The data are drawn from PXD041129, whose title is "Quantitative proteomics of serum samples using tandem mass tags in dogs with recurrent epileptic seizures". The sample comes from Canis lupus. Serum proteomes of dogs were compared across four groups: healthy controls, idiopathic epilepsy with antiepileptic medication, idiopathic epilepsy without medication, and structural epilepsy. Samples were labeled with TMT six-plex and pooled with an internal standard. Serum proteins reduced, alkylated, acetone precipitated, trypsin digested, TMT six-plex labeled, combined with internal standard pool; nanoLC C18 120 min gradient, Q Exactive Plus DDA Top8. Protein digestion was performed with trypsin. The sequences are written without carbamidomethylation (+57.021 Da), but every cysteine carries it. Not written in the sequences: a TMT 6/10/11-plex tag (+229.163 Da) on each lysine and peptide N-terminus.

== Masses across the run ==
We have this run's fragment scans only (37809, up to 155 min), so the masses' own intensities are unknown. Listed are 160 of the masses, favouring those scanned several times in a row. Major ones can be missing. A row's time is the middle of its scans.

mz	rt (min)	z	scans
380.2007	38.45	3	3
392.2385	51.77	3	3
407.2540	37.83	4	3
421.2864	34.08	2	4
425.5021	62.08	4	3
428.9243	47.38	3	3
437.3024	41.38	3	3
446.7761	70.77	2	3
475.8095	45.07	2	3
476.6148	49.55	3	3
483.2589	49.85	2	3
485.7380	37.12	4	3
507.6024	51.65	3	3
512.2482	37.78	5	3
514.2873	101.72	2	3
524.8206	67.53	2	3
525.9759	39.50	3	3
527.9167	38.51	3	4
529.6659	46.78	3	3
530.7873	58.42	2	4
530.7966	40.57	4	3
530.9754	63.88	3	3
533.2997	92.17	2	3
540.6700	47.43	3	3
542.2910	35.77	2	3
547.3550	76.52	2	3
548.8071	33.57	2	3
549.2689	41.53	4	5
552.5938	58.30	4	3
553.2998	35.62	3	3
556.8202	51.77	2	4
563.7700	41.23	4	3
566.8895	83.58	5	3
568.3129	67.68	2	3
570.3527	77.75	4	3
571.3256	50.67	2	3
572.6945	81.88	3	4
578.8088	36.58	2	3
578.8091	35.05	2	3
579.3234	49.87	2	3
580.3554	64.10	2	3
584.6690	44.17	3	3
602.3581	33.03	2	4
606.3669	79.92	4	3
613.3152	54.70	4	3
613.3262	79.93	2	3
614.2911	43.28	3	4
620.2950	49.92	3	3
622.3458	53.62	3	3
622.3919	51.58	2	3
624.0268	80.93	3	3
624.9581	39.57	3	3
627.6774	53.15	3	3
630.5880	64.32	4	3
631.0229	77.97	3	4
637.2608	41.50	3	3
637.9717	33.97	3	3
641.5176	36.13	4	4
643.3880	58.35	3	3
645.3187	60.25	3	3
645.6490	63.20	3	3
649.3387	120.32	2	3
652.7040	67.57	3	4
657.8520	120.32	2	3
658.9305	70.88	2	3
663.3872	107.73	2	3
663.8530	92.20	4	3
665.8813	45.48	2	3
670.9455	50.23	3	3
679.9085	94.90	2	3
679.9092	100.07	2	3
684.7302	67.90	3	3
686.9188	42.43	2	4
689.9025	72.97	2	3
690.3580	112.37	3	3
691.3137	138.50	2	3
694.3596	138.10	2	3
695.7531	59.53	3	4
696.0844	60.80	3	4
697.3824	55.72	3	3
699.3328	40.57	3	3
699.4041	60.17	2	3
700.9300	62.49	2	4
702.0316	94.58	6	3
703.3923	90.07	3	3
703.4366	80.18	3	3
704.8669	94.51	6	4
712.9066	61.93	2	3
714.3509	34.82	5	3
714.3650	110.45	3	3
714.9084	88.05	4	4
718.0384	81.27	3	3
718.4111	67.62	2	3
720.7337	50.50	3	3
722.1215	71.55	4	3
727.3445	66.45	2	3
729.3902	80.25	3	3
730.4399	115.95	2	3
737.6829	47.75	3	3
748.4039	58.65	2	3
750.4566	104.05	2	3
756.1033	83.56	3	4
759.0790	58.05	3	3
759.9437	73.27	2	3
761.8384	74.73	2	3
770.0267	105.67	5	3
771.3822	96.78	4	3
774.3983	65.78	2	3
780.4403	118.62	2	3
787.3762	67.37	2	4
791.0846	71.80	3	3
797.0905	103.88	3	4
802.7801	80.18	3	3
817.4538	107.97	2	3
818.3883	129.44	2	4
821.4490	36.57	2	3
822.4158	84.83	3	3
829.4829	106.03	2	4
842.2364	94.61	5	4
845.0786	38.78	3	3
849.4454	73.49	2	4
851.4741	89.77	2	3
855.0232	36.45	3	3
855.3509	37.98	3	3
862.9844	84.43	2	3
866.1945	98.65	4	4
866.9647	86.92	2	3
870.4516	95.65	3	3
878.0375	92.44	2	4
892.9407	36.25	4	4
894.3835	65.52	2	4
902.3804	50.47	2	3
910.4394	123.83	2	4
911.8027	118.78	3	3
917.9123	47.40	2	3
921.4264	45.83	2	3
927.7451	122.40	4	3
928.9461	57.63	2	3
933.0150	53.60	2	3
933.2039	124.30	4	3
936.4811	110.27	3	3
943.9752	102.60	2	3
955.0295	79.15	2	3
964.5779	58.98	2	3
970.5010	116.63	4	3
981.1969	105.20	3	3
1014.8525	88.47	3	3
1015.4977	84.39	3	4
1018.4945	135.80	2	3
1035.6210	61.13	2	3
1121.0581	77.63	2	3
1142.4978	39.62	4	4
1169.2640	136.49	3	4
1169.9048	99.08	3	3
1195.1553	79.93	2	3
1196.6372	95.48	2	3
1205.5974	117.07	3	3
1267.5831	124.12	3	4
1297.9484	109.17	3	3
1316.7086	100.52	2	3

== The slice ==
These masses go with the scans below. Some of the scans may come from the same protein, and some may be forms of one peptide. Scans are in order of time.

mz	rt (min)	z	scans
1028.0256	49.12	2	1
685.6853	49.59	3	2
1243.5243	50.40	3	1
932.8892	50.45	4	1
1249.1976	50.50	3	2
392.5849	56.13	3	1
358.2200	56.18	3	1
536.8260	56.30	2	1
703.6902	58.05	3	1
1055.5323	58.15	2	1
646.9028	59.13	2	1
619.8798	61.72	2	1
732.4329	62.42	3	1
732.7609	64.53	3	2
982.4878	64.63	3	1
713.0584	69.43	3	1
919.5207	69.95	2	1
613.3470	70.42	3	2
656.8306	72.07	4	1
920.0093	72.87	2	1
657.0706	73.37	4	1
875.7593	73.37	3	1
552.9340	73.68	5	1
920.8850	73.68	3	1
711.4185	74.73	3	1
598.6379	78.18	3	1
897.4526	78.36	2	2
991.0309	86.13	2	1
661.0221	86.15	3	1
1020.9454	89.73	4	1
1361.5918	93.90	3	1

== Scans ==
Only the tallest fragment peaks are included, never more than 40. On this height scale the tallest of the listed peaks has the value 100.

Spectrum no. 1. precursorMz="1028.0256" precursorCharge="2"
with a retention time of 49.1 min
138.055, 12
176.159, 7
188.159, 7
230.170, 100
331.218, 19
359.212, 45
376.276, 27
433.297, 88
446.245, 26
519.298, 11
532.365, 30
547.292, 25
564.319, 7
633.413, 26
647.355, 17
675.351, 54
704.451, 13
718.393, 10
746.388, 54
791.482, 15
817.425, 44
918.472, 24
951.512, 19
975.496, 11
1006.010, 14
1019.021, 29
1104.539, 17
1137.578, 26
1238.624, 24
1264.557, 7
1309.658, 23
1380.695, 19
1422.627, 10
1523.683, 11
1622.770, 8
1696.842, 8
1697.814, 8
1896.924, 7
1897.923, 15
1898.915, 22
Marked peaks:
- y1+ +K, 376.28
- y2+ +G, 433.30
- y3+ +V, 532.37
- y4+ +T, 633.41
- y5+ +A, 704.45
- y6+ +S, 791.48
- y7+ +C, 951.51
- y9+ +GE, 1137.58
- y10+ +T, 1238.62
- y11+ +A, 1309.66
- y12+ +A, 1380.70
- y15+ +STQ, 1696.84
- b1+ +E, 359.21
- b2+ +S, 446.25
- b3+ +T, 547.29
- b4+ +Q, 675.35
- b5+ +A, 746.39
- b6+ +A, 817.43
- b7+ +T, 918.47
- b8+ +G, 975.50
- b9+ +E, 1104.54
- b10+ +C, 1264.56
- b12+ +SA, 1422.63
- b13+ +T, 1523.68
- a1+, 331.22
- a3+, 519.30
- a4+, 647.36
- a5+, 718.39
- precursor-H2O++, 1019.02
- whole tag, 230.17
Suggested sequence: ESTQAATGECSATVGK (0.99)

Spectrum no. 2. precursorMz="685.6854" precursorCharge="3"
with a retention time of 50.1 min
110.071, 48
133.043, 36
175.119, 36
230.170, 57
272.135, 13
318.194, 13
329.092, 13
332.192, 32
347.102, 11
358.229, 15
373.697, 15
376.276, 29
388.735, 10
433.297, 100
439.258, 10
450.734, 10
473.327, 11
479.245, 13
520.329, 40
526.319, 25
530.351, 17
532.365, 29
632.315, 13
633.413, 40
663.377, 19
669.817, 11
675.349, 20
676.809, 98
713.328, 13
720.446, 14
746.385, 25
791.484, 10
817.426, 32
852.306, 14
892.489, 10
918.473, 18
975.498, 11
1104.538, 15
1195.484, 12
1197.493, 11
Same neutral mass as scan 1, at another charge. Recurring here: that scan's b7+, b8+, b9+, y1+, y2+, y3+, y4+ and y6+.
Marked peaks:
- y1+ +K, 376.28
- y2+ +G, 433.30
- y3+ +V, 532.37
- y4+ +T, 633.41
- y6+ +SA, 791.48
- b4+, 675.35
- b5+ +A, 746.39
- b6+ +A, 817.43
- b7+ +T, 918.47
- b8+ +G, 975.50
- b9+ +E, 1104.54
- int. GEC-H2O, 329.09
- int. GEC, 347.10
- imm(C(cam)), 133.04
- whole tag, 230.17
Suggested sequence: ESTQAATGECSATVGK (0.98)

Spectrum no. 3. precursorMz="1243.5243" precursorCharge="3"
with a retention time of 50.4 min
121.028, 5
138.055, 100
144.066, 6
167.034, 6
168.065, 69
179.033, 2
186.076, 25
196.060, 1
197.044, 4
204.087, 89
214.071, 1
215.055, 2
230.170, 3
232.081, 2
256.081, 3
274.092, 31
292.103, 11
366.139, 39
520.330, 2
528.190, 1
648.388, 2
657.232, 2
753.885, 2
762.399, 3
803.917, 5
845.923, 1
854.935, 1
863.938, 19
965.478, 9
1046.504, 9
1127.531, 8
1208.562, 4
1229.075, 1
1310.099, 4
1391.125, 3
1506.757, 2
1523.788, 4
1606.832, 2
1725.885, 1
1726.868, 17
Marked peaks:
- y3+ +SGK, 520.33
- y4+ +Q, 648.39
- oxonium HexNAc fragment, 138.06
- oxonium HexNAc fragment, 144.07
- oxonium HexNAc-2H2O, 168.07
- oxonium HexNAc-H2O, 186.08
- oxonium HexNAc, 204.09
- oxonium NeuAc-H2O, 274.09
- oxonium NeuAc, 292.10
- oxonium HexHexNAc, 366.14
- oxonium Hex2HexNAc, 528.19
- oxonium HexHexNAcNeuAc, 657.23
- Y0++, 762.40
- Y1++, 863.94
- Y2++, 965.48
- Y3++, 1046.50
- Y4++, 1127.53
- Y5++, 1208.56
- Y0+, 1523.79
- Y1+, 1726.87
- whole tag, 230.17
Suggested sequence: EGN(+2204.77)CSVQSGK (0.90)

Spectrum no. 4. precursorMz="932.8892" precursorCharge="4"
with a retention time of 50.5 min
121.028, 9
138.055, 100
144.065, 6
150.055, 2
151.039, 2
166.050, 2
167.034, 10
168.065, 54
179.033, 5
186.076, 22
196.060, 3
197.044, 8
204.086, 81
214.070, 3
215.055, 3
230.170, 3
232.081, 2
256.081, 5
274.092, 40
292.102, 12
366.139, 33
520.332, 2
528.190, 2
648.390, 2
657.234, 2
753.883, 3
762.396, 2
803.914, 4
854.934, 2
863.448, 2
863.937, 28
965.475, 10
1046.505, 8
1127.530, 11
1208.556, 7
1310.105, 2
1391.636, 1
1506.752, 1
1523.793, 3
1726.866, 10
Marked peaks:
- y3+ +SGK, 520.33
- y4+ +Q, 648.39
- oxonium HexNAc fragment, 138.06
- oxonium HexNAc fragment, 144.07
- oxonium HexNAc-2H2O, 168.07
- oxonium HexNAc-H2O, 186.08
- oxonium HexNAc, 204.09
- oxonium NeuAc-H2O, 274.09
- oxonium NeuAc, 292.10
- oxonium HexHexNAc, 366.14
- oxonium Hex2HexNAc, 528.19
- oxonium HexHexNAcNeuAc, 657.23
- Y0++, 762.40
- Y1++, 863.94
- Y2++, 965.48
- Y3++, 1046.51
- Y4++, 1127.53
- Y5++, 1208.56
- Y0+, 1523.79
- Y1+, 1726.87
- whole tag, 230.17
Suggested sequence: EGNCSVQSGK carrying about 2205 Da of N-glycan of unsettled composition (0.90)

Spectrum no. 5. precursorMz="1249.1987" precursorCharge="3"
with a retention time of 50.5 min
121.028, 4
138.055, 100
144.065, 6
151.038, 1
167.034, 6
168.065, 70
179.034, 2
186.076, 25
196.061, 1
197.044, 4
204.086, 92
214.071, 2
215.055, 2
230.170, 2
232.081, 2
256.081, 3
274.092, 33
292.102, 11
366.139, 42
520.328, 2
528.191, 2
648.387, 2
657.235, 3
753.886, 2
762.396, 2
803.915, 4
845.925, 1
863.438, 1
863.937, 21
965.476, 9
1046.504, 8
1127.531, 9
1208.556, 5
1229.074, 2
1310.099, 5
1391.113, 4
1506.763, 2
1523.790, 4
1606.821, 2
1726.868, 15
Marked peaks:
- y3+ +SGK, 520.33
- y4+ +Q, 648.39
- oxonium HexNAc fragment, 138.06
- oxonium HexNAc fragment, 144.07
- oxonium HexNAc-2H2O, 168.07
- oxonium HexNAc-H2O, 186.08
- oxonium HexNAc, 204.09
- oxonium NeuAc-H2O, 274.09
- oxonium NeuAc, 292.10
- oxonium HexHexNAc, 366.14
- oxonium Hex2HexNAc, 528.19
- oxonium HexHexNAcNeuAc, 657.24
- Y0++, 762.40
- Y1++, 863.94
- Y2++, 965.48
- Y3++, 1046.50
- Y4++, 1127.53
- Y5++, 1208.56
- Y0+, 1523.79
- Y1+, 1726.87
- whole tag, 230.17
Suggested sequence: EGNCSVQSGK with an N-glycan of about 2222 Da, composition not settled (0.90)

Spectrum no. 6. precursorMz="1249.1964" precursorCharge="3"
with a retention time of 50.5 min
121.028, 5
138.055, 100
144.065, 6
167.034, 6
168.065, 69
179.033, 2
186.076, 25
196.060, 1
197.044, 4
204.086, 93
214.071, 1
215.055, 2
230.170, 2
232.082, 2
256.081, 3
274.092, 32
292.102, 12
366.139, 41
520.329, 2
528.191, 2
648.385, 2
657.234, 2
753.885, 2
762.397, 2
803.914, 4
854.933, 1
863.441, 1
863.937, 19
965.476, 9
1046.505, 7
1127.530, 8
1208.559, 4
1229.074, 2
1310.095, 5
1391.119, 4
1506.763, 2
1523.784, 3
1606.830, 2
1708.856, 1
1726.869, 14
Marked peaks:
- y3+ +SGK, 520.33
- y4+ +Q, 648.39
- oxonium HexNAc fragment, 138.06
- oxonium HexNAc fragment, 144.07
- oxonium HexNAc-2H2O, 168.07
- oxonium HexNAc-H2O, 186.08
- oxonium HexNAc, 204.09
- oxonium NeuAc-H2O, 274.09
- oxonium NeuAc, 292.10
- oxonium HexHexNAc, 366.14
- oxonium Hex2HexNAc, 528.19
- oxonium HexHexNAcNeuAc, 657.23
- Y0++, 762.40
- Y1++, 863.94
- Y2++, 965.48
- Y3++, 1046.51
- Y4++, 1127.53
- Y5++, 1208.56
- Y0+, 1523.78
- Y1+, 1726.87
- whole tag, 230.17
Suggested sequence: EGNCSVQSGK plus an N-glycan near 2222 Da; its composition is open (0.90)

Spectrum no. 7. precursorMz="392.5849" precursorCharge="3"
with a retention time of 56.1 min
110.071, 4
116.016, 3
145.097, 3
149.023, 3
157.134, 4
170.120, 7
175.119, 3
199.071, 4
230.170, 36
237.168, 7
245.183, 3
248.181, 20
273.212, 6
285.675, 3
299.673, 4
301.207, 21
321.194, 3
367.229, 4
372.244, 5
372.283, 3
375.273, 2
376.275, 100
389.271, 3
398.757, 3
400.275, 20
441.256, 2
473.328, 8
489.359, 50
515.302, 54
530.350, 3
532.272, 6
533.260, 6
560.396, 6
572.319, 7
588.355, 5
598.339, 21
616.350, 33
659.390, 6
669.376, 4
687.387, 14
Marked peaks:
- y1+ +K, 376.28
- y2+ +L, 489.36
- y2++, 245.18
- y3+ +A, 560.40
- b1+ +A, 301.21
- b2+ +V, 400.28
- b3+ +D, 515.30
- b4+ +T, 616.35
- b5+ +A, 687.39
- b4-H2O+, 598.34
- b5-H2O+, 669.38
- a1+, 273.21
- a2+, 372.28
- a4+, 588.36
- a5+, 659.39
- whole tag, 230.17
Suggested sequence: AVDTALK (0.99)

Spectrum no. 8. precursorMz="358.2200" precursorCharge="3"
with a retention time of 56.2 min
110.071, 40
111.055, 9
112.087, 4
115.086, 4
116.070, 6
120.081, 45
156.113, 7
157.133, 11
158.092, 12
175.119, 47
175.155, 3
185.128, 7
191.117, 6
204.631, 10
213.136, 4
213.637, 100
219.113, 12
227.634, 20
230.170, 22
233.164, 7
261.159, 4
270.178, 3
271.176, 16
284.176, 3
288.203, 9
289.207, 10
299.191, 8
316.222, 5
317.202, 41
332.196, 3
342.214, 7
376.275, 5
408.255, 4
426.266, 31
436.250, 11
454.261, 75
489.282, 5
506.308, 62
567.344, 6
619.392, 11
Marked peaks:
- y1+ +R, 175.12
- y2+ +L, 288.20
- y4+ +FA, 506.31
- y5+ +L, 619.39
- b1+ +S, 317.20
- b2+ +H, 454.26
- b2++, 227.63
- b3+ +L, 567.34
- b3++, 284.18
- y1-NH3+, 158.09
- y2-NH3+, 271.18
- y3-NH3+, 342.21
- y4-NH3+, 489.28
- b2-H2O+, 436.25
- a1+, 289.21
- a2+, 426.27
- int. AL-CO, 157.13
- int. AL, 185.13
- int. FA-CO, 191.12
- int. FA, 219.11
- int. LF-CO, 233.16
- int. LF, 261.16
- int. LFA, 332.20
- imm(H), 110.07
- imm(R-NH3), 112.09
- imm(F), 120.08
- whole tag, 230.17
Suggested sequence: SHLFALR (0.99)

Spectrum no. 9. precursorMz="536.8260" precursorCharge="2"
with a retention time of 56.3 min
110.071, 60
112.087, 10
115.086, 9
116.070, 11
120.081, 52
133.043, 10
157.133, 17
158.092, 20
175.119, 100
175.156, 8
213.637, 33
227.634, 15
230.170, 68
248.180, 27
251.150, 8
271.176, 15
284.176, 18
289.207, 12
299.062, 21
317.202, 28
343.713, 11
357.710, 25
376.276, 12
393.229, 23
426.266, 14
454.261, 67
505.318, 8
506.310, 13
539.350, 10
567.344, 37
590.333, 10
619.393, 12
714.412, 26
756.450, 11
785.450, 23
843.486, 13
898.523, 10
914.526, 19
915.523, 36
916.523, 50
Same neutral mass as scan 8, at another charge and at about the same time. The peaks in common include that scan's b1+, b2+, b3+, y1+, y4+ and y5+.
Marked peaks:
- y1+ +R, 175.12
- y4+ +FAL, 506.31
- y5+ +L, 619.39
- y6+ +H, 756.45
- b1+ +S, 317.20
- b2+ +H, 454.26
- b3+ +L, 567.34
- b4+ +F, 714.41
- b4++, 357.71
- b5+ +A, 785.45
- b5++, 393.23
- y1-NH3+, 158.09
- y2-NH3+, 271.18
- a1+, 289.21
- a2+, 426.27
- a3+, 539.35
- int. HL, 251.15
- imm(H), 110.07
- imm(R-NH3), 112.09
- imm(F), 120.08
- whole tag, 230.17
Suggested sequence: SHLFALR (0.99)

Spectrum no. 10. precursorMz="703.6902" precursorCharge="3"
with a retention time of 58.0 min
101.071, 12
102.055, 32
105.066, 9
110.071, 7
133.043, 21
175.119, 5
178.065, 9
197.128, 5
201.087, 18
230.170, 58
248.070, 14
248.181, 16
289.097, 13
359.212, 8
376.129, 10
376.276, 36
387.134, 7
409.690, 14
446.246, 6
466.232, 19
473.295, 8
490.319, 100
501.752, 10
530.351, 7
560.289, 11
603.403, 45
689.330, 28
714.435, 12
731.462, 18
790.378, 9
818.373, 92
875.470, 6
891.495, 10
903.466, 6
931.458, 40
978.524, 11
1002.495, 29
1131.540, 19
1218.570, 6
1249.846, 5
Marked peaks:
- y1+ +K, 376.28
- y2+ +N, 490.32
- y3+ +I, 603.40
- y4+ +Q, 731.46
- y5+ +C, 891.50
- y6+ +S, 978.52
- b1+ +E, 359.21
- b2+ +S, 446.25
- b3+ +N, 560.29
- b4+ +E, 689.33
- b5+ +E, 818.37
- b6+ +L, 931.46
- b7+ +A, 1002.50
- b8+ +E, 1131.54
- b9+ +S, 1218.57
- y2-NH3+, 473.30
- y4-NH3+, 714.44
- a5+, 790.38
- a6+, 903.47
- int. AE, 201.09
- int. SC, 248.07
- int. CQ, 289.10
- int. SCQ, 376.13
- imm(Q), 101.07
- imm(E), 102.06
- imm(C(cam)), 133.04
- whole tag, 230.17
Suggested sequence: ESNEELAESCQINK (0.99)

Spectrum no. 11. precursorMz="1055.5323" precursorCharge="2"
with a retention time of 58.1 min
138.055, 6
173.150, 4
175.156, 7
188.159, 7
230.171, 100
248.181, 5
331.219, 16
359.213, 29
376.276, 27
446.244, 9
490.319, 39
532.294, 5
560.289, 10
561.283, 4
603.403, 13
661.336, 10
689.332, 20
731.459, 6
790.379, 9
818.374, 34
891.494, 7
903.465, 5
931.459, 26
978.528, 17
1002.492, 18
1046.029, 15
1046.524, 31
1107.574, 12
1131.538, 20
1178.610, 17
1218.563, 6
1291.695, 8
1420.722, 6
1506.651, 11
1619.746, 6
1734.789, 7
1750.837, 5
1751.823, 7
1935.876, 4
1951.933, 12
Marked peaks:
- y1+ +K, 376.28
- y2+ +N, 490.32
- y3+ +I, 603.40
- y4+ +Q, 731.46
- y5+ +C, 891.49
- y6+ +S, 978.53
- y7+ +E, 1107.57
- y8+ +A, 1178.61
- y9+ +L, 1291.70
- y10+ +E, 1420.72
- y13+ +SNE, 1750.84
- b1+ +E, 359.21
- b2+ +S, 446.24
- b3+ +N, 560.29
- b4+ +E, 689.33
- b5+ +E, 818.37
- b6+ +L, 931.46
- b7+ +A, 1002.49
- b8+ +E, 1131.54
- b9+ +S, 1218.56
- b11+ +CQ, 1506.65
- b12+ +I, 1619.75
- a1+, 331.22
- a3+, 532.29
- a4+, 661.34
- a5+, 790.38
- a6+, 903.47
- precursor-H2O++, 1046.03
- precursor-NH3++, 1046.52
- whole tag, 230.17
Suggested sequence: ESNEELAESCQINK with an M+1 precursor (0.99)

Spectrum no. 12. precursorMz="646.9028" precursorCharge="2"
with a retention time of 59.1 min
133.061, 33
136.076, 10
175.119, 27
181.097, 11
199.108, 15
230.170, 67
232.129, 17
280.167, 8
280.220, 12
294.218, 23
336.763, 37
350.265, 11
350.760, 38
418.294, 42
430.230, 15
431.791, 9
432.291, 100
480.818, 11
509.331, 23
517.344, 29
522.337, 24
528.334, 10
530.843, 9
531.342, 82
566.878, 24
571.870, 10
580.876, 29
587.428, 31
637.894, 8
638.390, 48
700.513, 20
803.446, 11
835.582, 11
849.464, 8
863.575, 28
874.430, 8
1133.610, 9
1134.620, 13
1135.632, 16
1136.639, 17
Marked peaks:
- y1+ +N, 133.06
- y2+ +V, 232.13
- y4+ +PT, 430.23
- b1+ +K, 587.43
- b2+ +I, 700.51
- b3+ +Y, 863.58
- b4++ +P, 480.82
- b5++ +T, 531.34
- b6++ +V, 580.88
- b5-H2O++, 522.34
- b6-H2O++, 571.87
- a3+, 835.58
- precursor-H2O++, 637.89
- precursor-NH3++, 638.39
- imm(Y), 136.08
- whole tag, 230.17
Suggested sequence: KIYPTVN (0.99)

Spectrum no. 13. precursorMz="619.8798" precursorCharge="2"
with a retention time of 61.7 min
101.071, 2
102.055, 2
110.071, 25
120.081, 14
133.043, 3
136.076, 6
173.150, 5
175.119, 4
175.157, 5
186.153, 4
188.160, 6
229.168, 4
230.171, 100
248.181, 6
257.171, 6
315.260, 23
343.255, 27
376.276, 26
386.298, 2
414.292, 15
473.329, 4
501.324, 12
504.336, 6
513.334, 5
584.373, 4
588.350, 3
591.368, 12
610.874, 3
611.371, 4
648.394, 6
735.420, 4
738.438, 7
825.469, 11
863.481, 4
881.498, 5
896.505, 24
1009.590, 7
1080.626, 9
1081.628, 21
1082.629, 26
Marked peaks:
- y1+ +K, 376.28
- y2+ +Q, 504.34
- y3+ +S, 591.37
- y4+ +F, 738.44
- y5+ +S, 825.47
- y6+ +A, 896.51
- b1+ +I, 343.26
- b2+ +A, 414.29
- b3+ +S, 501.32
- b4+ +F, 648.39
- b5+ +S, 735.42
- b6+ +Q, 863.48
- a1+, 315.26
- a2+, 386.30
- a3+, 473.33
- precursor-H2O++, 610.87
- precursor-NH3++, 611.37
- imm(Q), 101.07
- imm(F), 120.08
- whole tag, 230.17
Suggested sequence: IASFSQK (0.99)

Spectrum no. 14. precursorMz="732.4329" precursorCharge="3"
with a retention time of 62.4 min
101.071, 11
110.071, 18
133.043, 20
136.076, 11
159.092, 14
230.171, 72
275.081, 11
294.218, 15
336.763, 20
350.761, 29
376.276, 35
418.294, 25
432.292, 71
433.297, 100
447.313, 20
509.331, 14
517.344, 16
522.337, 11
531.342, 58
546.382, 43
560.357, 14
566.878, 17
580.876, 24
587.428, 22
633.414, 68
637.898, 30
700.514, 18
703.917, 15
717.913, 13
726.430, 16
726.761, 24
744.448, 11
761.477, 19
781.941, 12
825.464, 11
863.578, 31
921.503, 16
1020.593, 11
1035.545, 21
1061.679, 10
Compared with scan 12, the neutral mass is about 902.49 Da heavier. Shared peaks include scan 12's b1+, b2+, b3+, b5++ and b6++. Shifted by that mass: scan 12's y1+ to 1035.55 (y7+ here).
Marked peaks:
- y1+ +K, 376.28
- y2+ +G, 433.30
- y3+ +L, 546.38
- y4+ +S, 633.41
- y5+ +Q, 761.48
- y6+ +C, 921.50
- y7+ +N, 1035.55
- b1+ +K, 587.43
- b1++, 294.22
- b2+ +I, 700.51
- b2++, 350.76
- b3+ +Y, 863.58
- b3++, 432.29
- b5+ +PT, 1061.68
- b5++, 531.34
- b6++ +V, 580.88
- b7++ +N, 637.90
- b8++ +C, 717.91
- b9++ +Q, 781.94
- b10++ +S, 825.46
- y5-NH3+, 744.45
- b5-H2O++, 522.34
- precursor-H2O+++, 726.43
- precursor-NH3+++, 726.76
- int. NC, 275.08
- imm(Q), 101.07
- imm(C(cam)), 133.04
- imm(Y), 136.08
- whole tag, 230.17
Suggested sequence: KIYPTVNCQSLGK (0.99)

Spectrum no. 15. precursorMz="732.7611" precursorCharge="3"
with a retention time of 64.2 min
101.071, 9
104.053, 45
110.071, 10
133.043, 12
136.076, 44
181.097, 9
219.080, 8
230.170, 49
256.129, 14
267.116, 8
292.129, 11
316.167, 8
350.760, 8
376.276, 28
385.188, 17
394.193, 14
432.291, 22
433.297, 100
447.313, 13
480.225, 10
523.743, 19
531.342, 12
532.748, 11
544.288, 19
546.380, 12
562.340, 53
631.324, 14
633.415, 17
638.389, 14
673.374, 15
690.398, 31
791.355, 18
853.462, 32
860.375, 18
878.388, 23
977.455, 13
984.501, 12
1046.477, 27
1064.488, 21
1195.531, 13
Compared with scan 14, the neutral mass is about 0.98 Da heavier. Recurring here: that scan's b2++, b3++, b5++, y1+, y2+, y3+ and y4+. Moved by the same mass, divided by the ion's charge: that scan's b7++ to 638.39.
Marked peaks:
- y1+ +K, 376.28
- y2+ +G, 433.30
- y3+ +L, 546.38
- y4+ +S, 633.42
- b2++ +KI, 350.76
- b3++ +Y, 432.29
- b5++ +PT, 531.34
- b7++ +VN(+0.98), 638.39
- imm(Q), 101.07
- imm(C(cam)), 133.04
- imm(Y), 136.08
- whole tag, 230.17
Suggested sequence: KIYPTVN(+0.98)CQSLGK (0.95)

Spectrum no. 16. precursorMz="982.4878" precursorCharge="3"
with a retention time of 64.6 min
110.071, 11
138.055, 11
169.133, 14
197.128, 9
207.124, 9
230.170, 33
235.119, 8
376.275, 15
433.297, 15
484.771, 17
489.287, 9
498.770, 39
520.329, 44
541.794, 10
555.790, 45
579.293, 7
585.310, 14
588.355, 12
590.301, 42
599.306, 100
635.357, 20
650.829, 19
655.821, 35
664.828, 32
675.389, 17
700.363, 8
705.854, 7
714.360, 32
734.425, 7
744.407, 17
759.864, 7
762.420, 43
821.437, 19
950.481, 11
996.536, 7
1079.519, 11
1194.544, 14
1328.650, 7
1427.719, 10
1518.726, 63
Marked peaks:
- y1+ +K, 376.28
- y2+ +G, 433.30
- y3+ +S, 520.33
- y4+ +D, 635.36
- y5+ +W, 821.44
- y6+ +E, 950.48
- y7+ +E, 1079.52
- y8+ +D, 1194.54
- y11+ +PVQ, 1518.73
- y11++, 759.86
- b3+ +GTT, 489.29
- b4+ +V, 588.36
- b5+ +S, 675.39
- b6+ +S, 762.42
- b8+ +PH, 996.54
- b8++, 498.77
- b9++ +N, 555.79
- b10++ +S, 599.31
- b11+ +M, 1328.65
- b11++, 664.83
- b12+ +V, 1427.72
- b12++, 714.36
- b6-H2O+, 744.41
- b10-H2O++, 590.30
- b11-H2O++, 655.82
- b12-NH3++, 705.85
- a6+, 734.43
- int. VP-CO, 169.13
- int. VP, 197.13
- int. PH-CO, 207.12
- int. PH, 235.12
- imm(H), 110.07
- whole tag, 230.17
Suggested sequence: GTTVSSPHNSMVPVQDEEWDSGK (0.99)

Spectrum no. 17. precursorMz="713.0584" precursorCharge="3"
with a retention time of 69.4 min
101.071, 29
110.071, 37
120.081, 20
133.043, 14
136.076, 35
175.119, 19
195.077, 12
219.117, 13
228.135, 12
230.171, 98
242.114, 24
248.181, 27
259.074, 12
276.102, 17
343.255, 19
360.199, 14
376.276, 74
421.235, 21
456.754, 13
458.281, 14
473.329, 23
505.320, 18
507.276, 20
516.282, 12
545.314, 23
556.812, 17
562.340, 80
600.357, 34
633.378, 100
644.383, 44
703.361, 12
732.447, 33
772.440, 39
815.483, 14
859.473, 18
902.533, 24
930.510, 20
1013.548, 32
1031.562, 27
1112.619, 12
Marked peaks:
- y1+ +K, 376.28
- y2+ +E, 505.32
- y3+ +G, 562.34
- y4+ +A, 633.38
- y5+ +V, 732.45
- b1+ +I, 343.26
- b2+ +D, 458.28
- b3+ +S, 545.31
- b4+ +V, 644.38
- b5+ +Q, 772.44
- b6+ +S, 859.47
- b7+ +A, 930.51
- b8+ +T, 1031.56
- y6-CH4SO+, 815.48
- b8-H2O+, 1013.55
- b9-H2O+, 1112.62
- int. VQ, 228.14
- int. QM(+15.99), 276.10
- imm(Q), 101.07
- whole tag, 230.17
Suggested sequence: IDSVQSATVQM(+15.99)VAGEK (0.99)

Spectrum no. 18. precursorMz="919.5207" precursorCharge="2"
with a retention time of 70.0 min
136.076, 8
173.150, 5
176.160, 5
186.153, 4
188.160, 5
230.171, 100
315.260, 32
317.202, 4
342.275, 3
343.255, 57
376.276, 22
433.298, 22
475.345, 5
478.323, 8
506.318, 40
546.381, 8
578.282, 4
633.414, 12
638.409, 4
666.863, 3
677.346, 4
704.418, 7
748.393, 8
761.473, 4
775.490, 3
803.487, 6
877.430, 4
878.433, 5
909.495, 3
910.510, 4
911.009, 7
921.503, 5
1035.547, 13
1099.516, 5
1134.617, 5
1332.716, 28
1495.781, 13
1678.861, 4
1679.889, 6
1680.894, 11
Relative to scan 14, the neutral mass is about 357.25 Da lighter. Recurring here: that scan's y1+, y2+, y3+, y4+, y5+, y6+ and y7+. Moved by the same mass: that scan's b2+ to 343.26 (b1+ here), b3+ to 506.32 (b2+ here), b5+ to 704.42 (b4+ here).
Marked peaks:
- y1+ +K, 376.28
- y2+ +G, 433.30
- y3+ +L, 546.38
- y4+ +S, 633.41
- y5+ +Q, 761.47
- y6+ +C, 921.50
- y7+ +N, 1035.55
- y8+ +V, 1134.62
- y10+ +PT, 1332.72
- y10++, 666.86
- y11+ +Y, 1495.78
- y11++, 748.39
- b1+ +I, 343.26
- b2+ +Y, 506.32
- b4+ +PT, 704.42
- b5+ +V, 803.49
- a1+, 315.26
- a2+, 478.32
- a5+, 775.49
- precursor-H2O++, 910.51
- precursor-NH3++, 911.01
- imm(Y), 136.08
- whole tag, 230.17
Suggested sequence: IYPTVNCQSLGK (0.99)

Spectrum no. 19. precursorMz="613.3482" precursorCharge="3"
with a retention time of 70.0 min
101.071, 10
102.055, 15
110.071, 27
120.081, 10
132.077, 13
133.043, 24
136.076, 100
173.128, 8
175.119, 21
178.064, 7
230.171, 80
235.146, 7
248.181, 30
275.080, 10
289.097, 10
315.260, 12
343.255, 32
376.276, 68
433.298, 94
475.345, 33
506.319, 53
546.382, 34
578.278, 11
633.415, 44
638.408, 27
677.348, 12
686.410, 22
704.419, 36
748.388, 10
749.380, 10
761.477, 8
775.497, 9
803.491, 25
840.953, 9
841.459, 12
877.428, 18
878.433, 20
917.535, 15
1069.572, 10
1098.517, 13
The same neutral mass as scan 18, in a different charge state and at about the same time. Shared peaks include that scan's b4+, b5+, y1+, y2+, y3+, y4+, y5+ and y11++.
Marked peaks:
- y1+ +K, 376.28
- y2+ +G, 433.30
- y3+ +L, 546.38
- y4+ +S, 633.42
- y5+ +Q, 761.48
- y11++, 748.39
- b1+ +I, 343.26
- b2+ +Y, 506.32
- b4+ +PT, 704.42
- b5+ +V, 803.49
- b6+ +N, 917.54
- b4-H2O+, 686.41
- a1+, 315.26
- a5+, 775.50
- int. NC, 275.08
- int. CQ, 289.10
- imm(Q), 101.07
- imm(C(cam)), 133.04
- imm(Y), 136.08
- whole tag, 230.17
Suggested sequence: IYPTVNCQSLGK (0.99)
Probably mixed in: SCTVAEYGVYVK, 3+, precursor 612.00. Ions: y2+ 475.35, b3+ 578.28, y3+ 638.41, b4+ 677.35, b6+ 877.43

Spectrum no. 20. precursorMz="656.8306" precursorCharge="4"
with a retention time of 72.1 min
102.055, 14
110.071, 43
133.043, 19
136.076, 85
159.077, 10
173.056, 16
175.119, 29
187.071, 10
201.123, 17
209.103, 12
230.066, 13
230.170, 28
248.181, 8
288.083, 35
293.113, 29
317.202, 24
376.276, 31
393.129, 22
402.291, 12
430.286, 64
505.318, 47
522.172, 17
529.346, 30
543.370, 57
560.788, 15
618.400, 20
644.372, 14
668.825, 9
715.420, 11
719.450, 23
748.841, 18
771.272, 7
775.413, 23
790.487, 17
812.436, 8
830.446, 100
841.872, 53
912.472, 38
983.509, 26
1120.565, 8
Marked peaks:
- y1+ +R, 175.12
- y4+ +LQL, 529.35
- y5+ +D, 644.37
- y6+ +M, 775.41
- y7+ +H, 912.47
- y8+ +A, 983.51
- y9+ +H, 1120.57
- y9++, 560.79
- y11++ +TD, 668.83
- y12++ +C, 748.84
- y14++ +GE, 841.87
- b1+ +S, 317.20
- b2+ +L, 430.29
- b3+ +L, 543.37
- b6-NH3+, 812.44
- a2+, 402.29
- int. GE-CO, 159.08
- int. GD, 173.06
- int. GE, 187.07
- int. HA, 209.10
- imm(E), 102.06
- imm(H), 110.07
- imm(C(cam)), 133.04
- whole tag, 230.17
Suggested sequence: SLLNGDIGECTDHAHMDLQLR (0.90)

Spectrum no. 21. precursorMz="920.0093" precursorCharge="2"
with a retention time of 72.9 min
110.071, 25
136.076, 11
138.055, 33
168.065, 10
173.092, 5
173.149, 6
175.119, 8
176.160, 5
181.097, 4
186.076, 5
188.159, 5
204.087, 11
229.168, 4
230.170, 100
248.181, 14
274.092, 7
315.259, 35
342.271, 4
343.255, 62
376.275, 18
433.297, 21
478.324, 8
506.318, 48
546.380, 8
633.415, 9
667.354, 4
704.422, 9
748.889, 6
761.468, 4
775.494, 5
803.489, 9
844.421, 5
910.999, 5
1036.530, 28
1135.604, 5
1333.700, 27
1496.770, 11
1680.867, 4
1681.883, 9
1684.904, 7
Compared with scan 18, the neutral mass is about 0.98 Da heavier. The peaks in common include that scan's b2+, b4+, b5+, y1+, y2+, y3+, y4+ and y5+. Shifted by that mass, divided by the ion's charge: scan 18's y7+ to 1036.53, y8+ to 1135.60, y10+ to 1333.70, y10++ to 667.35, y11+ to 1496.77.
Marked peaks:
- y1+ +K, 376.28
- y2+ +G, 433.30
- y3+ +L, 546.38
- y4+ +S, 633.42
- y5+ +Q, 761.47
- y7+ +N(+0.98)C, 1036.53
- y8+ +V, 1135.60
- y10+ +PT, 1333.70
- y10++, 667.35
- y11+ +Y, 1496.77
- y11++, 748.89
- b1+ +I, 343.26
- b2+ +Y, 506.32
- b4+ +PT, 704.42
- b5+ +V, 803.49
- a1+, 315.26
- a2+, 478.32
- a5+, 775.49
- precursor-H2O++, 911.00
- imm(Y), 136.08
- whole tag, 230.17
Suggested sequence: IYPTVN(+0.98)CQSLGK (0.90) or IYPTVNCQ(+0.98)SLGK (0.10)

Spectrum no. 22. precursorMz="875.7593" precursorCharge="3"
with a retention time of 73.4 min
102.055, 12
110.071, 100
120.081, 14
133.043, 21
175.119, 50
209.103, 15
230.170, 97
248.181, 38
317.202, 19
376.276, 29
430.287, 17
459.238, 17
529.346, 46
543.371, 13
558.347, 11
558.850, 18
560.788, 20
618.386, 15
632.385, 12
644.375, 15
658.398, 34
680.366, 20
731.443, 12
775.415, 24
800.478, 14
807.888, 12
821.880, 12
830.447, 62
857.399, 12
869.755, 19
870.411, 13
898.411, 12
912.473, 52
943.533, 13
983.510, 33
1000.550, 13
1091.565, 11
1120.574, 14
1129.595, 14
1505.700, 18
Compared with scan 20, this peptide measures about 0.96 Da heavier. Shared peaks include scan 20's y1+, y4+, y5+, y6+, y7+, y8+, y9+ and y9++.
Marked peaks:
- y1+ +R, 175.12
- y4+ +LQL, 529.35
- y5+ +D, 644.38
- y6+ +M, 775.42
- y7+ +H, 912.47
- y8+ +A, 983.51
- y9+ +H, 1120.57
- y9++, 560.79
- y15++, 898.41
- b1+ +S, 317.20
- b2+ +L, 430.29
- b3+ +L, 543.37
- b4+ +N(+0.98), 658.40
- b6+ +GD, 830.45
- b7+ +I, 943.53
- b8+ +G, 1000.55
- b9+ +E, 1129.60
- b12+ +CTD, 1505.70
- b13++ +H, 821.88
- b14++ +A, 857.40
- precursor-H2O+++, 869.76
- int. HA, 209.10
- imm(E), 102.06
- imm(H), 110.07
- imm(C(cam)), 133.04
- whole tag, 230.17
Suggested sequence: SLLN(+0.98)GDIGECTDHAHMDLQLR (0.99)

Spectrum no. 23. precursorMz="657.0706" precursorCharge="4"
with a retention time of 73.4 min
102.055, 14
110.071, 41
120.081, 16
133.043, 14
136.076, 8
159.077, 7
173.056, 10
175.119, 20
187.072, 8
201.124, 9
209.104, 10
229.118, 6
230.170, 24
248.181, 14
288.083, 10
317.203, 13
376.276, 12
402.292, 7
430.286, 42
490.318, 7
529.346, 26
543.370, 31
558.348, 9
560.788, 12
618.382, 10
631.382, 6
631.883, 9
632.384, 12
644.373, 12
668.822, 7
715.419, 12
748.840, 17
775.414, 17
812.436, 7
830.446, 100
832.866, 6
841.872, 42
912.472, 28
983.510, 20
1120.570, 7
Same neutral mass as scan 22, at another charge and at about the same time. The peaks in common include scan 22's y1+, y4+, y5+, y6+, y7+, y8+, y9+ and y9++.
Marked peaks:
- y1+ +R, 175.12
- y4+ +LQL, 529.35
- y5+ +D, 644.37
- y6+ +M, 775.41
- y7+ +H, 912.47
- y8+ +A, 983.51
- y9+ +H, 1120.57
- y9++, 560.79
- y11++ +TD, 668.82
- y12++ +C, 748.84
- y14++ +GE, 841.87
- b1+ +S, 317.20
- b2+ +L, 430.29
- b3+ +L, 543.37
- b5+ +N(+0.98)G, 715.42
- b6+ +D, 830.45
- y14-H2O++, 832.87
- b6-H2O+, 812.44
- a2+, 402.29
- int. GE-CO, 159.08
- int. N(+0.98)G, 173.06
- int. GE, 187.07
- int. LN(+0.98)-CO, 201.12
- int. HA, 209.10
- int. LN(+0.98), 229.12
- int. N(+0.98)GD, 288.08
- imm(E), 102.06
- imm(H), 110.07
- imm(C(cam)), 133.04
- whole tag, 230.17
Suggested sequence: SLLN(+0.98)GDIGECTDHAHMDLQLR (0.95)

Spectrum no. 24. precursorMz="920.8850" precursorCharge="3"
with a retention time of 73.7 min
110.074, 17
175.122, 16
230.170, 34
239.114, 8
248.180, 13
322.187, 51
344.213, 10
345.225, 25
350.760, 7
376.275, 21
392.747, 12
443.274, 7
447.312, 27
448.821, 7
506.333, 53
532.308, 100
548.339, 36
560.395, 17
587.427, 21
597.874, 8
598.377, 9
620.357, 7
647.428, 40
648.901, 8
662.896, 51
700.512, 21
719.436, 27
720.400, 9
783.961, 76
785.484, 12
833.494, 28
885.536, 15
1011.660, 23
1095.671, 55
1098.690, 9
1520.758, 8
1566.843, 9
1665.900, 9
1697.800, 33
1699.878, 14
Marked peaks:
- y1+ +K, 376.28
- y2+ +A, 447.31
- y3+ +I, 560.40
- y4+ +S, 647.43
- y5++ +H, 392.75
- y6+ +T, 885.54
- y6++, 443.27
- y8+ +PL, 1095.67
- y8++, 548.34
- y9++ +V, 597.87
- b1+ +K, 587.43
- b2+ +I, 700.51
- b2++, 350.76
- b4++ +PV, 448.82
- b5+ +D, 1011.66
- b5++, 506.33
- b6+ +S, 1098.69
- b7++ +P, 598.38
- b8++ +E, 662.90
- b9++ +L, 719.44
- b10++ +E, 783.96
- b11++ +V, 833.49
- int. TH, 239.11
- whole tag, 230.17
Suggested sequence: KIPVDSPELEVPLTHSIAK (0.99)

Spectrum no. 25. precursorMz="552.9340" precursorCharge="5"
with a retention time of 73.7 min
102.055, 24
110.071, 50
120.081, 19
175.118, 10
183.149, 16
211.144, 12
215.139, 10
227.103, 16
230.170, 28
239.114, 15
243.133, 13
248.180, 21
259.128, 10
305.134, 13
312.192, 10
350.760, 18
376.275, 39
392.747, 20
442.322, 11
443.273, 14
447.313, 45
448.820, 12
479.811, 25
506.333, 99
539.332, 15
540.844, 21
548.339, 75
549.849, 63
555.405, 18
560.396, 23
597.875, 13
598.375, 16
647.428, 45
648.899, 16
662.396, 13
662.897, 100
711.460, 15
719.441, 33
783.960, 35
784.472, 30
The same neutral mass as scan 24, at another charge and at about the same time. The peaks in common include scan 24's y1+, y2+, y3+, y4+, y5++, y6++, y8++ and y9++.
Marked peaks:
- y1+ +K, 376.28
- y2+ +A, 447.31
- y3+ +I, 560.40
- y4+ +S, 647.43
- y5++ +H, 392.75
- y6++ +T, 443.27
- y8++ +PL, 548.34
- y9++ +V, 597.88
- y10++ +E, 662.40
- b2++ +KI, 350.76
- b4++ +PV, 448.82
- b5++ +D, 506.33
- b6++ +S, 549.85
- b7++ +P, 598.38
- b8++ +E, 662.90
- b9++ +L, 719.44
- b10++ +E, 783.96
- y8-H2O++, 539.33
- b6-H2O++, 540.84
- int. IP-CO, 183.15
- int. IP, 211.14
- int. LT, 215.14
- int. PE, 227.10
- int. TH, 239.11
- int. EL, 243.13
- int. PLT, 312.19
- imm(E), 102.06
- imm(H), 110.07
- whole tag, 230.17
Suggested sequence: KIPVDSPELEVPLTHSIAK (0.99)

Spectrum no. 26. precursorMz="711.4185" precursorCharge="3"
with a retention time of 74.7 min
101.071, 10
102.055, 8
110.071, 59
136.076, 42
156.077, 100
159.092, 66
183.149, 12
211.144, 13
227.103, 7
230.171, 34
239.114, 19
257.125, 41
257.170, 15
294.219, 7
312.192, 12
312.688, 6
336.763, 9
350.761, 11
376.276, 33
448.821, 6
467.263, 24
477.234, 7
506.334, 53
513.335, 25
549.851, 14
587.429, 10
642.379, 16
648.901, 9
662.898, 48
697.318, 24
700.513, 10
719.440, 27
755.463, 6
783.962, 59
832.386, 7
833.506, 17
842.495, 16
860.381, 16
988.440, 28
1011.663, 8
Compared with scan 24, this peptide measures about 628.40 Da lighter. The peaks in common include that scan's b2+, b2++, b4++, b5+, b5++, b8++, b9++ and b10++. Moved by the same mass: that scan's y8+ to 467.26 (y4+ here).
Marked peaks:
- y1+ +H, 156.08
- y2+ +T, 257.13
- y4+ +PL, 467.26
- b1+ +K, 587.43
- b1++, 294.22
- b2+ +I, 700.51
- b2++, 350.76
- b4++ +PV, 448.82
- b5+ +D, 1011.66
- b5++, 506.33
- b6++ +S, 549.85
- b8++ +PE, 662.90
- b9++ +L, 719.44
- b10++ +E, 783.96
- y2-H2O+, 239.11
- int. IP-CO, 183.15
- int. IP, 211.14
- int. PE, 227.10
- int. PLT, 312.19
- imm(E), 102.06
- imm(H), 110.07
- whole tag, 230.17
Suggested sequence: KIPVDSPELEVPLTH (0.99)

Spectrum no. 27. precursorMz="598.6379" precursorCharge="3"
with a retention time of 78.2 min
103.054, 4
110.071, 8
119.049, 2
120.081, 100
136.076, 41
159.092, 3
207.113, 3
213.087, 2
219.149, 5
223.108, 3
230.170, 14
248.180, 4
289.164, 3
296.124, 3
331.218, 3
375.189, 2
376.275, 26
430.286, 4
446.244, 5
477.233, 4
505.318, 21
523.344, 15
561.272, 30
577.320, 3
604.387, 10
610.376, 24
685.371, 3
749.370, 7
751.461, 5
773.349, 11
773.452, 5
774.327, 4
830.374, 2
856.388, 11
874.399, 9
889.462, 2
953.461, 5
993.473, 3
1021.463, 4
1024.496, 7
Marked peaks:
- y1+ +K, 376.28
- y2+ +F, 523.34
- y3+ +S, 610.38
- b1+ +T, 331.22
- b2+ +D, 446.24
- b3+ +D, 561.27
- b5+ +PD, 773.35
- b6+ +T, 874.40
- b7+ +F, 1021.46
- b6-H2O+, 856.39
- a7+, 993.47
- int. DP, 213.09
- imm(F), 120.08
- imm(Y), 136.08
- whole tag, 230.17
Suggested sequence: TDDPDTFYSFK (0.99)

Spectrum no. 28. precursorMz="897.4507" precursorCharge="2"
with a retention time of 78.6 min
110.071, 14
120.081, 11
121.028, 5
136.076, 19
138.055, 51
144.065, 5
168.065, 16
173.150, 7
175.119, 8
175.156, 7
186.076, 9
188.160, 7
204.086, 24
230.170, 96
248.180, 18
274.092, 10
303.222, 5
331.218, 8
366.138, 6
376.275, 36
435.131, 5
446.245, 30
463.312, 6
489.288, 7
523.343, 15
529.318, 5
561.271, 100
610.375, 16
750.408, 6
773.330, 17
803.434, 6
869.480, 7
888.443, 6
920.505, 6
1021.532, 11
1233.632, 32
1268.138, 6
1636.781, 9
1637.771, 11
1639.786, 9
Same neutral mass as scan 27, at another charge and at about the same time. The peaks in common include that scan's b1+, b2+, b3+, y1+, y2+ and y3+.
Marked peaks:
- y1+ +K, 376.28
- y2+ +F, 523.34
- y3+ +S, 610.38
- y5+ +FY, 920.51
- y8+ +PDT, 1233.63
- b1+ +T, 331.22
- b2+ +D, 446.25
- b3+ +D, 561.27
- a1+, 303.22
- precursor-H2O++, 888.44
- imm(F), 120.08
- imm(Y), 136.08
- whole tag, 230.17
Suggested sequence: TDDPDTFYSFK (0.99)

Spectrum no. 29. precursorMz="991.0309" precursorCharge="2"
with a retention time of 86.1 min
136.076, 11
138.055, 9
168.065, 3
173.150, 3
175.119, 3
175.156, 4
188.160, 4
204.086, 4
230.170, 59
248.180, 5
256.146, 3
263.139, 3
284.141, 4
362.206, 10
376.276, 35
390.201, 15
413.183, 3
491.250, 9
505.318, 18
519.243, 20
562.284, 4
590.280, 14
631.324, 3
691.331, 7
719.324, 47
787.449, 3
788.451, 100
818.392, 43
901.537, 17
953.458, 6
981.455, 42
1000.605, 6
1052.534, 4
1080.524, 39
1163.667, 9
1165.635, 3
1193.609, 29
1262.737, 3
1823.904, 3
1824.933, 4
Marked peaks:
- y1+ +K, 376.28
- y2+ +E, 505.32
- y4+ +PW, 788.45
- y5+ +I, 901.54
- y6+ +V, 1000.61
- y7+ +Y, 1163.67
- y8+ +V, 1262.74
- b1+ +C, 390.20
- b2+ +E, 519.24
- b3+ +A, 590.28
- b4+ +E, 719.32
- b5+ +V, 818.39
- b6+ +Y, 981.46
- b7+ +V, 1080.52
- b8+ +I, 1193.61
- a1+, 362.21
- a2+, 491.25
- a3+, 562.28
- a4+, 691.33
- a6+, 953.46
- a7+, 1052.53
- int. PW-CO, 256.15
- int. VY, 263.14
- int. PW, 284.14
- int. PWE, 413.18
- imm(Y), 136.08
- whole tag, 230.17
Suggested sequence: CEAEVYVIPWEK (0.99)

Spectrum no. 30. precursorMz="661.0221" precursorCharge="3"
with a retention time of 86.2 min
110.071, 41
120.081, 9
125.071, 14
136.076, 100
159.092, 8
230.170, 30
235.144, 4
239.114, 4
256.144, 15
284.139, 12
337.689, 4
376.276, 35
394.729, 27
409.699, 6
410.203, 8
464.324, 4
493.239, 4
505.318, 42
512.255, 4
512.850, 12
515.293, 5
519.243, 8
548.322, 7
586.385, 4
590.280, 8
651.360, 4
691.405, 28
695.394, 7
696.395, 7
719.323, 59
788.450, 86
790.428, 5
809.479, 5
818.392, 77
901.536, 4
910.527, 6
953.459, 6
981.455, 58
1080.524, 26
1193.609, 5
The same neutral mass as scan 29, at another charge and at about the same time. Shared peaks include scan 29's b5+, b6+, b7+, b8+, y1+, y2+, y4+ and y5+.
Marked peaks:
- y1+ +K, 376.28
- y2+ +E, 505.32
- y3+ +W, 691.41
- y4+ +P, 788.45
- y4++, 394.73
- y5+ +I, 901.54
- y9++, 696.40
- b2+ +CE, 519.24
- b3+ +A, 590.28
- b4+ +E, 719.32
- b5+ +V, 818.39
- b6+ +Y, 981.46
- b7+ +V, 1080.52
- b8+ +I, 1193.61
- y3-NH3++, 337.69
- a6+, 953.46
- int. PW-CO, 256.14
- int. PW, 284.14
- imm(Y), 136.08
- imm(W), 159.09
- whole tag, 230.17
Suggested sequence: CEAEVYVIPWEK (0.99)

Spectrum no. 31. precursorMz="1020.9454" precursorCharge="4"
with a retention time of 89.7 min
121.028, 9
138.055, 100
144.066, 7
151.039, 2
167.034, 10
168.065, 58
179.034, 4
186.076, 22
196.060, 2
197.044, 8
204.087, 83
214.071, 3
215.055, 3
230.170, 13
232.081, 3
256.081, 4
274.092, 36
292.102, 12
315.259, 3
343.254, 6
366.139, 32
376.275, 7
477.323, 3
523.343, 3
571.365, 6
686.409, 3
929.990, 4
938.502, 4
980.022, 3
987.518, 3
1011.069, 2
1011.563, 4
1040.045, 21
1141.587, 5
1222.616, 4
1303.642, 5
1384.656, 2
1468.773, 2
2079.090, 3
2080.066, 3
Marked peaks:
- y1+ +K, 376.28
- y2+ +F, 523.34
- y3+ +Y, 686.41
- b1+ +L, 343.25
- a1+, 315.26
- oxonium HexNAc fragment, 138.06
- oxonium HexNAc fragment, 144.07
- oxonium HexNAc-2H2O, 168.07
- oxonium HexNAc-H2O, 186.08
- oxonium HexNAc, 204.09
- oxonium NeuAc-H2O, 274.09
- oxonium NeuAc, 292.10
- oxonium HexHexNAc, 366.14
- Y0++, 938.50
- Y1++, 1040.05
- Y2++, 1141.59
- Y3++, 1222.62
- Y4++, 1303.64
- Y5++, 1384.66
- Y1+, 2079.09
- whole tag, 230.17
Suggested sequence: LNAENN(+2204.77)GTFYFK (0.90)

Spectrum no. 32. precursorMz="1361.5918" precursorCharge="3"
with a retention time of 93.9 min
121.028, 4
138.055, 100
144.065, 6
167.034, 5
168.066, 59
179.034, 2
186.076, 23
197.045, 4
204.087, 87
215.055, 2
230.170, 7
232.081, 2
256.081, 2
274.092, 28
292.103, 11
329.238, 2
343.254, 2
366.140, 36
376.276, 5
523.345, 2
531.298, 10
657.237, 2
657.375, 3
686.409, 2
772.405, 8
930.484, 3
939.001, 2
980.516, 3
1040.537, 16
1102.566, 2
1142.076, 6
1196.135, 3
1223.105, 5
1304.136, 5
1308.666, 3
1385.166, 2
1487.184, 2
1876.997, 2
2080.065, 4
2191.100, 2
Marked peaks: none made
Suggested sequence: unidentified

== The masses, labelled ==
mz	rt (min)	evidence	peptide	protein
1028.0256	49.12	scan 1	ESTQAATGECSATVGK	Thiol proteinase inhibitor (A0A8C0SVC3)
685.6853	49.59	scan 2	ESTQAATGECSATVGK	Thiol proteinase inhibitor (A0A8C0SVC3)
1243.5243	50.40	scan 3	EGN(+2204.77)CSVQSGK	Thiol proteinase inhibitor (A0A8C0SVC3)
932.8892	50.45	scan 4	EGNCSVQSGK, glycosylated (about 2205 Da of glycan, composition uncertain)	Thiol proteinase inhibitor (A0A8C0SVC3)
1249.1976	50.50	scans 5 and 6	EGNCSVQSGK, glycosylated (about 2222 Da of glycan, composition uncertain)	Thiol proteinase inhibitor (A0A8C0SVC3)
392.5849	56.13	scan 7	AVDTALK	Thiol proteinase inhibitor (A0A8C0SVC3)
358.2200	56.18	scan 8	SHLFALR	Thiol proteinase inhibitor (A0A8C0SVC3)
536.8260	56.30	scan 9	SHLFALR	Thiol proteinase inhibitor (A0A8C0SVC3)
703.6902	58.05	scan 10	ESNEELAESCQINK	Thiol proteinase inhibitor (A0A8C0SVC3)
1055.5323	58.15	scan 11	ESNEELAESCQINK with an M+1 precursor	Thiol proteinase inhibitor (A0A8C0SVC3)
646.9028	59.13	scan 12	KIYPTVN	Thiol proteinase inhibitor (A0A8C0SVC3)
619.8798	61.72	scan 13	IASFSQK	Thiol proteinase inhibitor (A0A8C0SVC3)
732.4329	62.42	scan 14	KIYPTVNCQSLGK	Thiol proteinase inhibitor (A0A8C0SVC3)
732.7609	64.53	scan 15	KIYPTVN(+0.98)CQSLGK	Thiol proteinase inhibitor (A0A8C0SVC3)
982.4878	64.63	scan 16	GTTVSSPHNSMVPVQDEEWDSGK	Thiol proteinase inhibitor (A0A8C0SVC3)
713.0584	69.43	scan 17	IDSVQSATVQM(+15.99)VAGEK	Thiol proteinase inhibitor (A0A8C0SVC3)
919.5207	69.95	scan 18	IYPTVNCQSLGK	Thiol proteinase inhibitor (A0A8C0SVC3)
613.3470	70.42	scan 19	IYPTVNCQSLGK	Thiol proteinase inhibitor (A0A8C0SVC3)
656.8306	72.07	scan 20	SLLNGDIGECTDHAHMDLQLR	Thiol proteinase inhibitor (A0A8C0SVC3)
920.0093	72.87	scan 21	IYPTVN(+0.98)CQSLGK (site uncertain)	Thiol proteinase inhibitor (A0A8C0SVC3)
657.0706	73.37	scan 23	SLLN(+0.98)GDIGECTDHAHMDLQLR	Thiol proteinase inhibitor (A0A8C0SVC3)
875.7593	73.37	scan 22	SLLN(+0.98)GDIGECTDHAHMDLQLR	Thiol proteinase inhibitor (A0A8C0SVC3)
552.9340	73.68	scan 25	KIPVDSPELEVPLTHSIAK	Thiol proteinase inhibitor (A0A8C0SVC3)
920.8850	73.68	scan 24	KIPVDSPELEVPLTHSIAK	Thiol proteinase inhibitor (A0A8C0SVC3)
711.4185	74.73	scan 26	KIPVDSPELEVPLTH	Thiol proteinase inhibitor (A0A8C0SVC3)
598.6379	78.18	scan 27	TDDPDTFYSFK	Thiol proteinase inhibitor (A0A8C0SVC3)
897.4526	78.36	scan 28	TDDPDTFYSFK	Thiol proteinase inhibitor (A0A8C0SVC3)
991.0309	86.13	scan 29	CEAEVYVIPWEK	Thiol proteinase inhibitor (A0A8C0SVC3)
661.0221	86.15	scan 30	CEAEVYVIPWEK	Thiol proteinase inhibitor (A0A8C0SVC3)
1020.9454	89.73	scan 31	LNAENN(+2204.77)GTFYFK	Thiol proteinase inhibitor (A0A8C0SVC3)
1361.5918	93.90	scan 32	unassigned	-

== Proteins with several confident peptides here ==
- Scans 1, 2, 3, 4, 5, 6, 7, 8, 9, 10, 11, 12, 13, 14, 15, 16, 17, 18, 19, 20, 21, 22, 23, 24, 25, 26, 27, 28, 29, 30 and 31: 17 peptides of Thiol proteinase inhibitor (A0A8C0SVC3). These scans cover residues 36-42, 65-75, 80-89, 98-113, 174-180, 220-247, 270-316, 331-344, 351-375 and 399-421 of its 650 residues.